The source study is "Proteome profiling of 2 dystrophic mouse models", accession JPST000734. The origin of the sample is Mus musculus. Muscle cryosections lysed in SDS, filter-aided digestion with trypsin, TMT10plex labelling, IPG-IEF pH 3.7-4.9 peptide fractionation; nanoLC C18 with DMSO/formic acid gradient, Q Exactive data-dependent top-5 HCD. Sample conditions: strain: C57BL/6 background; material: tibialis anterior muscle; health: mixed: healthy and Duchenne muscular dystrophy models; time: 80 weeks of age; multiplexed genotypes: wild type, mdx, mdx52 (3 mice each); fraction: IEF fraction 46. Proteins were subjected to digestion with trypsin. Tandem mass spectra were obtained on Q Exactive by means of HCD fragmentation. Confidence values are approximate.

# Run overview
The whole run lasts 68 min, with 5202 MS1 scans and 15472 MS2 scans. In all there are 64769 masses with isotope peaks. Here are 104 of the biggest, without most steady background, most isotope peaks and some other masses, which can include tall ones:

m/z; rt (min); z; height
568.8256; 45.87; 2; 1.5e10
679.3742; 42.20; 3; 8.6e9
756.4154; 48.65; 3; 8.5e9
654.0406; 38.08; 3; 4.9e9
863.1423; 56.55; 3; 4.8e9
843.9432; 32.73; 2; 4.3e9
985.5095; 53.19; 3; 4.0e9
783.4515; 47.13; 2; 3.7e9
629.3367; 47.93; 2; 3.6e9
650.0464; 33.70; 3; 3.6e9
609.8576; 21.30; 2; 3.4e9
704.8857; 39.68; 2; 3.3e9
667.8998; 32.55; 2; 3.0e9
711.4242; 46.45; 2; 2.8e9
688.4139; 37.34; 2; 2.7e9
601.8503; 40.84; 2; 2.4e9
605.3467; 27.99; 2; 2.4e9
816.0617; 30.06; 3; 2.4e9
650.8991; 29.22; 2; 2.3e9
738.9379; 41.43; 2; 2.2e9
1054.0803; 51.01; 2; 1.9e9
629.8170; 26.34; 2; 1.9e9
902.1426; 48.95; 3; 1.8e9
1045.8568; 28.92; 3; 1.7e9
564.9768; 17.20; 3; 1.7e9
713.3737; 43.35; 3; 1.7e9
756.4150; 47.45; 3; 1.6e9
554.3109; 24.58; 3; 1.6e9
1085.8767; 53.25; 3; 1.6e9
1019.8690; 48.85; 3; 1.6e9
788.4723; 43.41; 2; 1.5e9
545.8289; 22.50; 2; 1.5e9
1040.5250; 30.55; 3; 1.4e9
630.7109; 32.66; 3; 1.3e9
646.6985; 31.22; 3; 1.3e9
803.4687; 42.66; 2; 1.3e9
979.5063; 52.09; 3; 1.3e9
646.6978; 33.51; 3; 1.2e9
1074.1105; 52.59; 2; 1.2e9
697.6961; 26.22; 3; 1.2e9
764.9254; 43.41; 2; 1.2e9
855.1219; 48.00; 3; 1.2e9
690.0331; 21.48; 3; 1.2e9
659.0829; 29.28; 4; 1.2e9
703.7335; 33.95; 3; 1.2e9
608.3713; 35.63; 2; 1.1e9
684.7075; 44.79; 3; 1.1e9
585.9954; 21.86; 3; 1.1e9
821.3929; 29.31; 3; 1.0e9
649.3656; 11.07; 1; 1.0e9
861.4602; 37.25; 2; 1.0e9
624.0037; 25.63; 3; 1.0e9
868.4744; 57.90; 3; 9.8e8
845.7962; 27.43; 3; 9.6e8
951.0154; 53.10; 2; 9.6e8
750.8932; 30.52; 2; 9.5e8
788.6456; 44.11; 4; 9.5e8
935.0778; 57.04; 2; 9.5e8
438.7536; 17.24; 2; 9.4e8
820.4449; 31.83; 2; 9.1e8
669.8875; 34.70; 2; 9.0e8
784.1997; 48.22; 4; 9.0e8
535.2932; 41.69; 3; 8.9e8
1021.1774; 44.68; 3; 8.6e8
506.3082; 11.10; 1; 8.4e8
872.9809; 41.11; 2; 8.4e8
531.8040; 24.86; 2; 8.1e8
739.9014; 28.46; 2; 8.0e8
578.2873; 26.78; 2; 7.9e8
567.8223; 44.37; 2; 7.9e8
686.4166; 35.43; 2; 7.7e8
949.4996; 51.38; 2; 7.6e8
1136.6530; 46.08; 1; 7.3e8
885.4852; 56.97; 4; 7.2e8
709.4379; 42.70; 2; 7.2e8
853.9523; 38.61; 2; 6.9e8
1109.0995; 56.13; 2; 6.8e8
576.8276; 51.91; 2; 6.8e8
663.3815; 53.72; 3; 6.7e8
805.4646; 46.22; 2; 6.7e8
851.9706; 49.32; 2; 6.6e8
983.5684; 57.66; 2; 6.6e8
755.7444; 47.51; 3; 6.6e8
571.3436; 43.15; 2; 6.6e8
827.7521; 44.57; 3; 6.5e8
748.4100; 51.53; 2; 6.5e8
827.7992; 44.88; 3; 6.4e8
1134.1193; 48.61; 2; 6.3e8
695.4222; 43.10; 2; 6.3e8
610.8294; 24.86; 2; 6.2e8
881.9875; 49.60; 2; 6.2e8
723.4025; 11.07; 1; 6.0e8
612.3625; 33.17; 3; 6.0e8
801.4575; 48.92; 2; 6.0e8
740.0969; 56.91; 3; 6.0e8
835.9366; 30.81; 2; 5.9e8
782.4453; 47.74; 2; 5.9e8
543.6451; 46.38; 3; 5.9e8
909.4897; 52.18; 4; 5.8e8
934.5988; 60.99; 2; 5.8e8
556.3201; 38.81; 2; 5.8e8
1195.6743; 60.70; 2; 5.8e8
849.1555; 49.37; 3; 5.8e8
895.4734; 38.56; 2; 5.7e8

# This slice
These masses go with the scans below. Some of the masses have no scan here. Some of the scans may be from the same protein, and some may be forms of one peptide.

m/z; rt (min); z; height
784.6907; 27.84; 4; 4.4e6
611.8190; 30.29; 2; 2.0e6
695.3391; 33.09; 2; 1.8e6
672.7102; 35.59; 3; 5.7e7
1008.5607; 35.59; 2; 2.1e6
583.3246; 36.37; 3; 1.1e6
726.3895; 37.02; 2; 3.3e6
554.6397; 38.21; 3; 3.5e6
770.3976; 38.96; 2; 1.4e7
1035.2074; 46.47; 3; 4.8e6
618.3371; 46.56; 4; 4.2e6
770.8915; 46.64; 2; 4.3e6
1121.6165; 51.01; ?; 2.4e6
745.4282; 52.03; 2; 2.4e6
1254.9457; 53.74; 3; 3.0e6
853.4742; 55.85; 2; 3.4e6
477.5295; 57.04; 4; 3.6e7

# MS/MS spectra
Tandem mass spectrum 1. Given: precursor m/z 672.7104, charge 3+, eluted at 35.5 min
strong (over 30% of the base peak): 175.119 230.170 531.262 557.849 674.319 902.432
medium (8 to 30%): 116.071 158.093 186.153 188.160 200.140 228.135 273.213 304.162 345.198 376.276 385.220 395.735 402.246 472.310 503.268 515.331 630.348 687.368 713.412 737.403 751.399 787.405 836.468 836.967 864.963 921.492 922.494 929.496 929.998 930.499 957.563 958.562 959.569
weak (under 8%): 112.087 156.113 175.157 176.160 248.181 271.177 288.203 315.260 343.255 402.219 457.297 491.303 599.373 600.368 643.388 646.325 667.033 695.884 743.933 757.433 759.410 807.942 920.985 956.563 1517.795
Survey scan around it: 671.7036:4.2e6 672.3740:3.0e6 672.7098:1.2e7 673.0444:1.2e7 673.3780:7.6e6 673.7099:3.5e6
Possible sequences:
#1 (tmt)-DGEE(me)IDK(tmt)NQINIR, probability 0.90
Protein: Myosin-binding protein C, slow-type (Mybpc1, Q6P6L5)
Ions assigned: imm(R-NH3) 112.087 | y1-NH3 158.093 | y1 175.119 | IN-CO internal 200.140 | IN internal 228.135 | intact tag 230.170 | y2-NH3 271.177 | y2 288.203 | b1 345.198 | y3-NH3 385.220 | b2 402.219 | y3 402.246 | K(tmt)N internal 472.310 | a3 503.268 | y4 515.331 | b3 531.262 | y7^2 557.849 | K(tmt)NQ internal 600.368 | b7^2 630.348 | y5 643.388 | a4 646.325 | prec-NH3^3 667.033 | b4 674.319 | b8^2 687.368 | b9^2 751.399 | y6 757.433 | a5 759.410 | b5 787.405 | b10^2 807.942 | y12^2 836.468 | y12^2 iso1 836.967 | b11^2 864.963 | b6 902.432

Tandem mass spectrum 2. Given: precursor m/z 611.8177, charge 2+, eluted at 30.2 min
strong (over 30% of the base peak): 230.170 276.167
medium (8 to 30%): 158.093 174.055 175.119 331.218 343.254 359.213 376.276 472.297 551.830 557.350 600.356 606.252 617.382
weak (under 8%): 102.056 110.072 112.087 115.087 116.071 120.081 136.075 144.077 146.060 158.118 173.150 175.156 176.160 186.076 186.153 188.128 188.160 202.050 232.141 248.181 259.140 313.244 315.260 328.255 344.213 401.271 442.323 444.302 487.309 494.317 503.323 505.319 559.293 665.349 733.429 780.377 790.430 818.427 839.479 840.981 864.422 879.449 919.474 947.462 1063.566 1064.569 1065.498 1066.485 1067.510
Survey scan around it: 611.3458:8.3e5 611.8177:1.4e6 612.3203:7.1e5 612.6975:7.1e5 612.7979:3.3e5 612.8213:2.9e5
Possible sequences:
#1 (tmt)-EIQW(diox)ETR, probability 0.90
Protein: Oxysterol-binding protein-related protein 9 (Osbpl9, A2A8Z1)
Ions assigned: imm(E) 102.056 | imm(R-NH3) 112.087 | y1-NH3 158.093 | y1 175.119 | intact tag 230.170 | y2-NH3 259.140 | y2 276.167 | a1 331.218 | b1 359.213 | a2 444.302 | b2 472.297 | b3 600.356 | y4-NH3 606.252 | a4 790.430 | b4 818.427 | y6 864.422 | a5 919.474 | b5 947.462

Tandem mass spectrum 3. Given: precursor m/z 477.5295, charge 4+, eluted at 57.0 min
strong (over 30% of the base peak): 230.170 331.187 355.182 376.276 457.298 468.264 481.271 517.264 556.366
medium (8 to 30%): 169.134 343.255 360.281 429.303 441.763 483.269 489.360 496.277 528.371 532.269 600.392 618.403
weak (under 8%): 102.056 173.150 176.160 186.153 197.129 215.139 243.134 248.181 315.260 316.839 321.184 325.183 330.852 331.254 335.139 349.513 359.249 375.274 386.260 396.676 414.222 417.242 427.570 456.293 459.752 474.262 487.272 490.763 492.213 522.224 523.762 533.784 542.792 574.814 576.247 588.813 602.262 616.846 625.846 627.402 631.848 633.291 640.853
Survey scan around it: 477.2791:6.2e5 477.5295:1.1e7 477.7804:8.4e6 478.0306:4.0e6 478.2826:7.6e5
Possible sequences:
#1 (tmt)-LNVAPVSDIIEIK(tmt) + a calcium ion in place of two protons (+37.947 Da) (site open), probability 0.90
Protein: Electron transfer flavoprotein subunit alpha, mitochondrial (Etfa, Q99LC5)
Ions assigned: PV-CO internal 169.134 | PV internal 197.129 | intact tag 230.170 | a1 315.260 | b1 343.255 | y1-NH3 359.249 | y1 376.276 | a2 429.303 | y5^2 441.763 | b2 457.298 | y2 489.360 | y6-NH3^2 490.763 | a3 528.371 | y7-H2O^2 533.784 | y7^2 542.792 | b3 556.366 | b4 627.402 | y9-H2O^2 631.848 | y9^2 640.853

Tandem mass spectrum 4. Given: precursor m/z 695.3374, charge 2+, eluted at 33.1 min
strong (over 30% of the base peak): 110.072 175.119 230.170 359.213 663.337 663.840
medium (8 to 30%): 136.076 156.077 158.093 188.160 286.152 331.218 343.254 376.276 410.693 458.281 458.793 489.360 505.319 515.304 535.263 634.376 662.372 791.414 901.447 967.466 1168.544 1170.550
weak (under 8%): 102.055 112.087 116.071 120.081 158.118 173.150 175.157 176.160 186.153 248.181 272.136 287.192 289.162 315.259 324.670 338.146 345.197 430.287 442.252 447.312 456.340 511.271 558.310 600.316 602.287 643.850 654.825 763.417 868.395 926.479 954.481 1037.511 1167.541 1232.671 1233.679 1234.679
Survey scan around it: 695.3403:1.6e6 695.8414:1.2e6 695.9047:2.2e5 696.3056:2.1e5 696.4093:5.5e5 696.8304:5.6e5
Possible sequences:
#1 (tmt)-EVGFEYM(ox)NR, probability 0.99
Protein: Peroxisome biogenesis factor 2 (Pex2, P55098)
Ions assigned: imm(E) 102.055 | imm(R-NH3) 112.087 | imm(F) 120.081 | imm(Y) 136.076 | y1-NH3 158.093 | y1 175.119 | intact tag 230.170 | y2-NH3 272.136 | y2 289.162 | a1 331.218 | b1 359.213 | a2 430.287 | b2 458.281 | b3 515.304 | y4-CH4SO 535.263 | a4 634.376 | b4 662.372 | prec-CH4SO^2 663.337 | prec-CH4SO^2 iso1 663.840 | a5 763.417 | b5 791.414 | y7-CH4SO 868.395 | a6 926.479 | b6 954.481 | y8-CH4SO 967.466 | b7-CH4SO 1037.511

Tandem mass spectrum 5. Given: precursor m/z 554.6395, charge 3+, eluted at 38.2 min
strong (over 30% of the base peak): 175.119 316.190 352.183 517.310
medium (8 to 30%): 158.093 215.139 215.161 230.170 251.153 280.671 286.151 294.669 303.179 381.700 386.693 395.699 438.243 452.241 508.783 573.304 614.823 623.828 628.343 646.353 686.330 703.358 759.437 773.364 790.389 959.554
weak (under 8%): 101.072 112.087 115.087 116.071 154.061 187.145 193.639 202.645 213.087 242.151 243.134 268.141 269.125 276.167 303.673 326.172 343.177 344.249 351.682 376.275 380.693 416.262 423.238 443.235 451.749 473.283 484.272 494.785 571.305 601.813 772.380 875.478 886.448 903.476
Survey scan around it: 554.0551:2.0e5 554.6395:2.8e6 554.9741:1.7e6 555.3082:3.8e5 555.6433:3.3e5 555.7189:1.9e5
Possible sequences:
#1 (tmt)-RDSDSILETLQR, probability 0.99
Protein: NADH dehydrogenase [ubiquinone] flavoprotein 2, mitochondrial (Ndufv2, Q9D6J6)
Ions assigned: imm(Q) 101.072 | imm(R-NH3) 112.087 | y1-NH3 158.093 | y1 175.119 | TL-CO internal 187.145 | b1^2 193.639 | TL internal 215.139 | intact tag 230.170 | b2-H2O^2 242.151 | LE internal 243.134 | b2^2 251.153 | y2-NH3 286.151 | b3^2 294.669 | y2 303.179 | b4-H2O^2 343.177 | b4^2 352.183 | b5-H2O^2 386.693 | b5^2 395.699 | y3 416.262 | b6-H2O^2 443.235 | b6^2 452.241 | b2-NH3 484.272 | b7^2 508.783 | y4 517.310 | b3-NH3 571.305 | b8^2 573.304 | b9-H2O^2 614.823 | b9^2 623.828 | y5-H2O 628.343 | y5 646.353 | b4-NH3 686.330 | b4 703.358 | y6 759.437 | b5-H2O 772.380 | b5-NH3 773.364 | b5 790.389 | a6 875.478 | b6-NH3 886.448 | b6 903.476 | y8 959.554

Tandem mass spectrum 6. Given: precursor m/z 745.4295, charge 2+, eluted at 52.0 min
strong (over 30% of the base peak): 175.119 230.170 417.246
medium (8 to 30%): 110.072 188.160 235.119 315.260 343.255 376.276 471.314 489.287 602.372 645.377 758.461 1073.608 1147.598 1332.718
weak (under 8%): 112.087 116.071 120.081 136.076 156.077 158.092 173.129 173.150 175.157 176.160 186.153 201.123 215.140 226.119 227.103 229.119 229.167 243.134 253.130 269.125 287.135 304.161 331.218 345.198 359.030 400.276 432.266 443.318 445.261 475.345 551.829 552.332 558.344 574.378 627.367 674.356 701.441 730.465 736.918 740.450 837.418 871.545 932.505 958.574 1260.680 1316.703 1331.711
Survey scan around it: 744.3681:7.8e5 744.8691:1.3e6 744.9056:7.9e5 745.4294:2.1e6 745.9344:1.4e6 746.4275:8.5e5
Possible sequences:
#1 (tmt)-IGASSLLSDIER, probability 0.99
Protein: Deoxyribose-phosphate aldolase (Dera, Q91YP3)
Ions assigned: imm(R-NH3) 112.087 | y1-NH3 158.092 | y1 175.119 | intact tag 230.170 | y2-NH3 287.135 | y2 304.161 | a1 315.260 | b1 343.255 | b2 400.276 | y3 417.246 | a3 443.318 | b3 471.314 | b4 558.344 | b5-H2O 627.367 | b5 645.377 | a6 730.465 | prec-NH3^2 736.918 | b6-H2O 740.450 | b6 758.461 | b7 871.545 | y8 932.505 | b8 958.574 | b9 1073.608 | y11 1147.598

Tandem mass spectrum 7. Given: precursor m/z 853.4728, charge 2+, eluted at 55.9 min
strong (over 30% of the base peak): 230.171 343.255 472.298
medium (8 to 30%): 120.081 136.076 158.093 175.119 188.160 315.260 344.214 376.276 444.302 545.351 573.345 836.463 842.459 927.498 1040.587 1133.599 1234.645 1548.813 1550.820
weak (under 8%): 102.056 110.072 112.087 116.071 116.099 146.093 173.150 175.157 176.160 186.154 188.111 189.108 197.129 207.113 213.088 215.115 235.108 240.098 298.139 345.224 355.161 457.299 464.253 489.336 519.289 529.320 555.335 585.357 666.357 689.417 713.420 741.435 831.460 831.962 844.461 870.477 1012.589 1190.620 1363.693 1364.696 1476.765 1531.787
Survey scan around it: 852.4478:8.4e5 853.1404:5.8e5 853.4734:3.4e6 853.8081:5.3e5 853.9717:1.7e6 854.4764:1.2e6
Possible sequences:
#1 (tmt)-LETPAEGLFSSLGR, probability 0.99
Protein: Insulin-like growth factor-binding protein complex acid labile subunit (Igfals, P70389)
Ions assigned: imm(E) 102.056 | imm(R-NH3) 112.087 | imm(F) 120.081 | y1-NH3 158.093 | y1 175.119 | FS-CO internal 207.113 | y2-NH3 215.115 | intact tag 230.171 | FS internal 235.108 | PAE internal 298.139 | a1 315.260 | b1 343.255 | y3 345.224 | PAEG internal 355.161 | a2 444.302 | b2 472.298 | y5 519.289 | a3 545.351 | b3-H2O 555.335 | b3 573.345 | y6 666.357 | b5 741.435 | y8 836.463 | prec-H2O^2 844.461 | b6 870.477 | b7 927.498 | a8 1012.589 | b8 1040.587 | y11 1133.599 | y12 1234.645 | y13 1363.693 | y13 iso1 1364.696

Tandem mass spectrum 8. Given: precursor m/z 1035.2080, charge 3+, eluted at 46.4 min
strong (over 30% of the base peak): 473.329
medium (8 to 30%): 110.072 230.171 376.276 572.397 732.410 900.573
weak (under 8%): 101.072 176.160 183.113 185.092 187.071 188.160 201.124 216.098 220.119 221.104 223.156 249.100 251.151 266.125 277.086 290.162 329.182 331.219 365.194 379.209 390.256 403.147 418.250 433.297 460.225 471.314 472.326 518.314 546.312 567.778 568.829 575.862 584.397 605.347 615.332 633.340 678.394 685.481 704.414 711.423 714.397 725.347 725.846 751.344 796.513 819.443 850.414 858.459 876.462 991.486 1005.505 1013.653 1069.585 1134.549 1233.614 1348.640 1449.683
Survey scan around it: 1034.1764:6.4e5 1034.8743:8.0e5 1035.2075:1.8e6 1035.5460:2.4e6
Possible sequences:
#1 (tmt)-TSQSVSGEEVDTM(ox)EVQHLSQIVPK(tmt) isolated at M+1, probability 0.95
Protein: Calcium-transporting ATPase type 2C member 1 (Atp2c1, Q80XR2)
Ions assigned: imm(Q) 101.072 | imm(H) 110.072 | LS-H2O internal 183.113 | GE internal 187.071 | LS internal 201.124 | SQ internal 216.098 | HL-CO internal 223.156 | intact tag 230.171 | HL internal 251.151 | QH internal 266.125 | M(ox)E internal 277.086 | LSQ internal 329.182 | b1 331.219 | VQH internal 365.194 | y1 376.276 | QHL internal 379.209 | a2 390.256 | SGEE internal 403.147 | b2 418.250 | y2 473.329 | a3 518.314 | b3 546.312 | y3 572.397 | y8^2 575.862 | a4 605.347 | b4-H2O 615.332 | b4 633.340 | y4 685.481 | a5 704.414 | b5-H2O 714.397 | b5 732.410 | y5-NH3 796.513 | b6 819.443 | b7-H2O 858.459 | b7 876.462 | y6 900.573 | b8 1005.505 | y7 1013.653 | b9 1134.549 | b10 1233.614 | b11 1348.640 | b12 1449.683

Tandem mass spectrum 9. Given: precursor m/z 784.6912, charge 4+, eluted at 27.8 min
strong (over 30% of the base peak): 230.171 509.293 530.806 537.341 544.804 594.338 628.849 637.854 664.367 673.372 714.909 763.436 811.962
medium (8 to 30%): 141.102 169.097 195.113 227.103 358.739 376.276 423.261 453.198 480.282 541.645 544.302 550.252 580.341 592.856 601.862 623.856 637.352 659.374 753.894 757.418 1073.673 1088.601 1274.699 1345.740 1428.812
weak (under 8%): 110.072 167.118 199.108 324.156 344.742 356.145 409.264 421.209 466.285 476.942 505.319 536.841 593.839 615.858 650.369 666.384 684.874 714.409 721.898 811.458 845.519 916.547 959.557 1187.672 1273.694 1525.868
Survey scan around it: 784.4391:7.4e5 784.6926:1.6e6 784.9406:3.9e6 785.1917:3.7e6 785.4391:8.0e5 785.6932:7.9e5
Possible sequences:
#1 (tmt)-K(tmt)EENEVSAPAPPPEEPNK(tmt)EK(tmt), probability 0.99
Protein: Myosin-binding protein C, slow-type (Mybpc1, Q6P6L5)
Ions assigned: AP-CO internal 141.102 | PP-CO internal 167.118 | AP internal 169.097 | PP internal 195.113 | PE-CO internal 199.108 | PE internal 227.103 | intact tag 230.171 | PPE internal 324.156 | PEE internal 356.145 | b2^2 358.739 | y1 376.276 | PPPE internal 421.209 | b3^2 423.261 | PPEE internal 453.198 | y8^3 476.942 | b4^2 480.282 | y2 505.319 | y9^3 509.293 | y5^2 537.341 | y10^3 541.645 | b5^2 544.804 | PPPEE internal 550.252 | y6-H2O^2 592.856 | b6^2 594.338 | y6^2 601.862 | b7-H2O^2 628.849 | b7^2 637.854 | y14^3 650.369 | b8-H2O^2 664.367 | y7^2 666.384 | b8^2 673.372 | y8^2 714.909 | b9^2 721.898 | b10^2 757.418 | y9^2 763.436 | y10^2 811.962 | b3 845.519 | b4 959.557 | y5 1073.673 | b5 1088.601 | b6 1187.672 | b7 1274.699 | b8 1345.740 | y8 1428.812 | y9 1525.868

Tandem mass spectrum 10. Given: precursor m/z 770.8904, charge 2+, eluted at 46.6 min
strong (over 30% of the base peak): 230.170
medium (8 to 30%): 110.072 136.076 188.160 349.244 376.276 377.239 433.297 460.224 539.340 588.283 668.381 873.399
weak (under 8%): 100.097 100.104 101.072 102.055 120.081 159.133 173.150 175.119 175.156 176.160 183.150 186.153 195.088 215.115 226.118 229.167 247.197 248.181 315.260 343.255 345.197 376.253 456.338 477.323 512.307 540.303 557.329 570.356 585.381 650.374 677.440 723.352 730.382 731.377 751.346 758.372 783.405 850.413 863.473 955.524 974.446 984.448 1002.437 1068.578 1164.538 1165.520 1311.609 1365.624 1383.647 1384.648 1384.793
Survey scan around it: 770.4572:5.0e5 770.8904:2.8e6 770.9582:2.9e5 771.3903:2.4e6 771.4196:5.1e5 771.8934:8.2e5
Possible sequences:
#1 (tmt)-FYW(diox)DEYK(tmt), probability 0.90
Protein: E3 ubiquitin-protein ligase RNF123 (Rnf123, Q5XPI3)
Ions assigned: imm(E) 102.055 | imm(F) 120.081 | imm(Y) 136.076 | intact tag 230.170 | a1 349.244 | y1 376.276 | b1 377.239 | a2 512.307 | y2 539.340 | b2 540.303 | y3-H2O 650.374 | y3 668.381 | a3 730.382 | b3 758.372 | y4 783.405 | b4 873.399 | a5 974.446 | b5 1002.437 | y6 1164.538

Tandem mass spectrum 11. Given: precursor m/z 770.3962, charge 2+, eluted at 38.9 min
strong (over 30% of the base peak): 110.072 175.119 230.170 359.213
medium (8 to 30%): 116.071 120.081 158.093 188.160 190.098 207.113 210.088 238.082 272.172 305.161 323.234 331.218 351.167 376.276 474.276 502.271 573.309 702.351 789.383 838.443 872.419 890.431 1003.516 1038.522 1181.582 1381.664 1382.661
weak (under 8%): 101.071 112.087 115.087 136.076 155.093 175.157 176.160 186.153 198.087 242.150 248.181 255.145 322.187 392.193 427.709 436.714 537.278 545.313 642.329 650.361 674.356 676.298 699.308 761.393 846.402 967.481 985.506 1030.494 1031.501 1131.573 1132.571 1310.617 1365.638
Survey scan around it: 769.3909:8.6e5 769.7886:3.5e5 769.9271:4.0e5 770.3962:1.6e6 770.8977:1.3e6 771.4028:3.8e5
Possible sequences:
#1 (tmt)-EE(me)AESTLQSFR, probability 0.90
Protein: Vimentin (Vim, P20152)
Ions assigned: imm(Q) 101.071 | imm(R-NH3) 112.087 | imm(F) 120.081 | y1-NH3 158.093 | y1 175.119 | intact tag 230.170 | LQ internal 242.150 | y2-NH3 305.161 | y2 322.187 | a1 331.218 | b1 359.213 | y3-NH3 392.193 | a2 474.276 | b2 502.271 | y4 537.278 | a3 545.313 | b3 573.309 | y5 650.361 | a4 674.356 | b4 702.351 | prec-H2O^2 761.393 | b5 789.383 | y7 838.443 | b6-H2O 872.419 | b6 890.431 | y8 967.481 | b7-H2O 985.506 | b7 1003.516 | y9 1038.522 | b8 1131.573 | b8 iso1 1132.571 | y10 1181.582

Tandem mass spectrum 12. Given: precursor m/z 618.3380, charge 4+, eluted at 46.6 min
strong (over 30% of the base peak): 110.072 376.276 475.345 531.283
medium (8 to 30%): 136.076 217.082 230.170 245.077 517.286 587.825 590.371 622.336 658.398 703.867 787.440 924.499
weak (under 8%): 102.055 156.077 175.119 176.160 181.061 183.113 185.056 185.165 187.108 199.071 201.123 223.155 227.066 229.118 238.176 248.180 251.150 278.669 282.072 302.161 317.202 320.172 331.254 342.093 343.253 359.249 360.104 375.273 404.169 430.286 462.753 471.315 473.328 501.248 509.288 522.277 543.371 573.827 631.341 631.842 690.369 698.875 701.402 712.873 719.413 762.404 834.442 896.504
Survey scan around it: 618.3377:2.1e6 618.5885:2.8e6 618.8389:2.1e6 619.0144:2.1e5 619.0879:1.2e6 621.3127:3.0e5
Possible sequences:
#1 (tmt)-SLLDEHHISYVIDEDVK(tmt), probability 0.99
Protein: Cytospin-A (Specc1l, Q2KN98)
Ions assigned: imm(E) 102.055 | imm(H) 110.072 | imm(Y) 136.076 | IS-H2O internal 183.113 | IS internal 201.123 | DE-CO internal 217.082 | HI-CO internal 223.155 | DE-H2O internal 227.066 | LD internal 229.118 | intact tag 230.170 | y2^2 238.176 | DE internal 245.077 | HI internal 251.150 | b1 317.202 | DED-H2O internal 342.093 | y1-NH3 359.249 | DED internal 360.104 | y1 376.276 | EHH internal 404.169 | b2 430.286 | b6^2 462.753 | y2 475.345 | HISY internal 501.248 | b7-H2O^2 522.277 | b7^2 531.283 | b3 543.371 | b8^2 587.825 | y3 590.371 | b9-H2O^2 622.336 | b9^2 631.341 | b9^2 iso1 631.842 | b4 658.398 | y4-H2O 701.402 | b10-H2O^2 703.867 | b10^2 712.873 | y4 719.413 | b11^2 762.404 | b5 787.440 | y5 834.442 | a6 896.504 | b6 924.499

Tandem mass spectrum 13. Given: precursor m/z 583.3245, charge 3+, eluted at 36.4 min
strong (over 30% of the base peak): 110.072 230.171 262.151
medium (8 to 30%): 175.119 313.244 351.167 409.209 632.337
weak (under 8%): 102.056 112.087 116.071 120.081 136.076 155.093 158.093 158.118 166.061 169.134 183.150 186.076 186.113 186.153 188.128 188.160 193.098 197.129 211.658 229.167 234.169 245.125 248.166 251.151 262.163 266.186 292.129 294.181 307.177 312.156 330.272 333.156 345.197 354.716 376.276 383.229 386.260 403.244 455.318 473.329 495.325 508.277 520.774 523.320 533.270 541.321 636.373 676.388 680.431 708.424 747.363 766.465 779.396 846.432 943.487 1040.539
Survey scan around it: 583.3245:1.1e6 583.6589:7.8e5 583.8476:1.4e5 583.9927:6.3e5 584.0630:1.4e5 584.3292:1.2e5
Possible sequences:
#1 (tmt)-LHK(succ)PPVDVGVDSR, probability 0.85
Protein: Monocarboxylate transporter 4 (Slc16a3, P57787)
Ions assigned: imm(H) 110.072 | imm(R-NH3) 112.087 | y1-NH3 158.093 | PV-CO internal 169.134 | y1 175.119 | PV internal 197.129 | intact tag 230.171 | y2-NH3 245.125 | y2 262.151 | PPV internal 294.181 | PVD internal 312.156 | b3^2 354.716 | b4^2 403.244 | PPVD internal 409.209 | PPVDV internal 508.277 | y10^2 520.774 | y5 533.270 | y6 632.337 | a3 680.431 | b3 708.424 | y7 747.363 | y8 846.432 | y9 943.487 | y10 1040.539

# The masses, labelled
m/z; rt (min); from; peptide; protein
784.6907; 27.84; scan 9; (tmt)-K(tmt)EENEVSAPAPPPEEPNK(tmt)EK(tmt); Mybpc1
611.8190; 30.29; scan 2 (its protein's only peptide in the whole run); (tmt)-EIQW(diox)ETR; Osbpl9 (rests on one peptide)
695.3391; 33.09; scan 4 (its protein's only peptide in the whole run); (tmt)-EVGFEYM(ox)NR; Pex2 (rests on one peptide)
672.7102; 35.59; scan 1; (tmt)-DGEE(me)IDK(tmt)NQINIR; Mybpc1
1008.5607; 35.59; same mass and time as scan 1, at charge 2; (tmt)-DGEE(me)IDK(tmt)NQINIR; Mybpc1
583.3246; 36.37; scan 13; (tmt)-LHK(succ)PPVDVGVDSR; Slc16a3
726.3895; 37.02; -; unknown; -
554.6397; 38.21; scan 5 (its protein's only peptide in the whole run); (tmt)-RDSDSILETLQR; Ndufv2 (rests on one peptide)
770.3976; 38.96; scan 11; (tmt)-EE(me)AESTLQSFR; Vim
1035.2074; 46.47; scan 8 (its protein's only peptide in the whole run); (tmt)-TSQSVSGEEVDTM(ox)EVQHLSQIVPK(tmt) isolated at M+1; Atp2c1 (rests on one peptide)
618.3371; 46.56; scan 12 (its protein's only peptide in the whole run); (tmt)-SLLDEHHISYVIDEDVK(tmt); Specc1l (rests on one peptide)
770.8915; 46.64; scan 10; (tmt)-FYW(diox)DEYK(tmt); Rnf123
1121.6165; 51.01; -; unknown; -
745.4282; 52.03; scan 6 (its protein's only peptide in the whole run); (tmt)-IGASSLLSDIER; Dera (rests on one peptide)
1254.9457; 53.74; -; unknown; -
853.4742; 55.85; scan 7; (tmt)-LETPAEGLFSSLGR; Igfals
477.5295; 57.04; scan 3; (tmt)-LNVAPVSDIIEIK(tmt) and a calcium ion in place of two protons (+37.947 Da), position not fixed by the fragments; Etfa

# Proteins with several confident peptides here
- Scans 1 and 9: 2 peptides of Myosin-binding protein C, slow-type (Mybpc1, Q6P6L5). These scans cover residues 7-26 and 859-871 of its 1124 residues.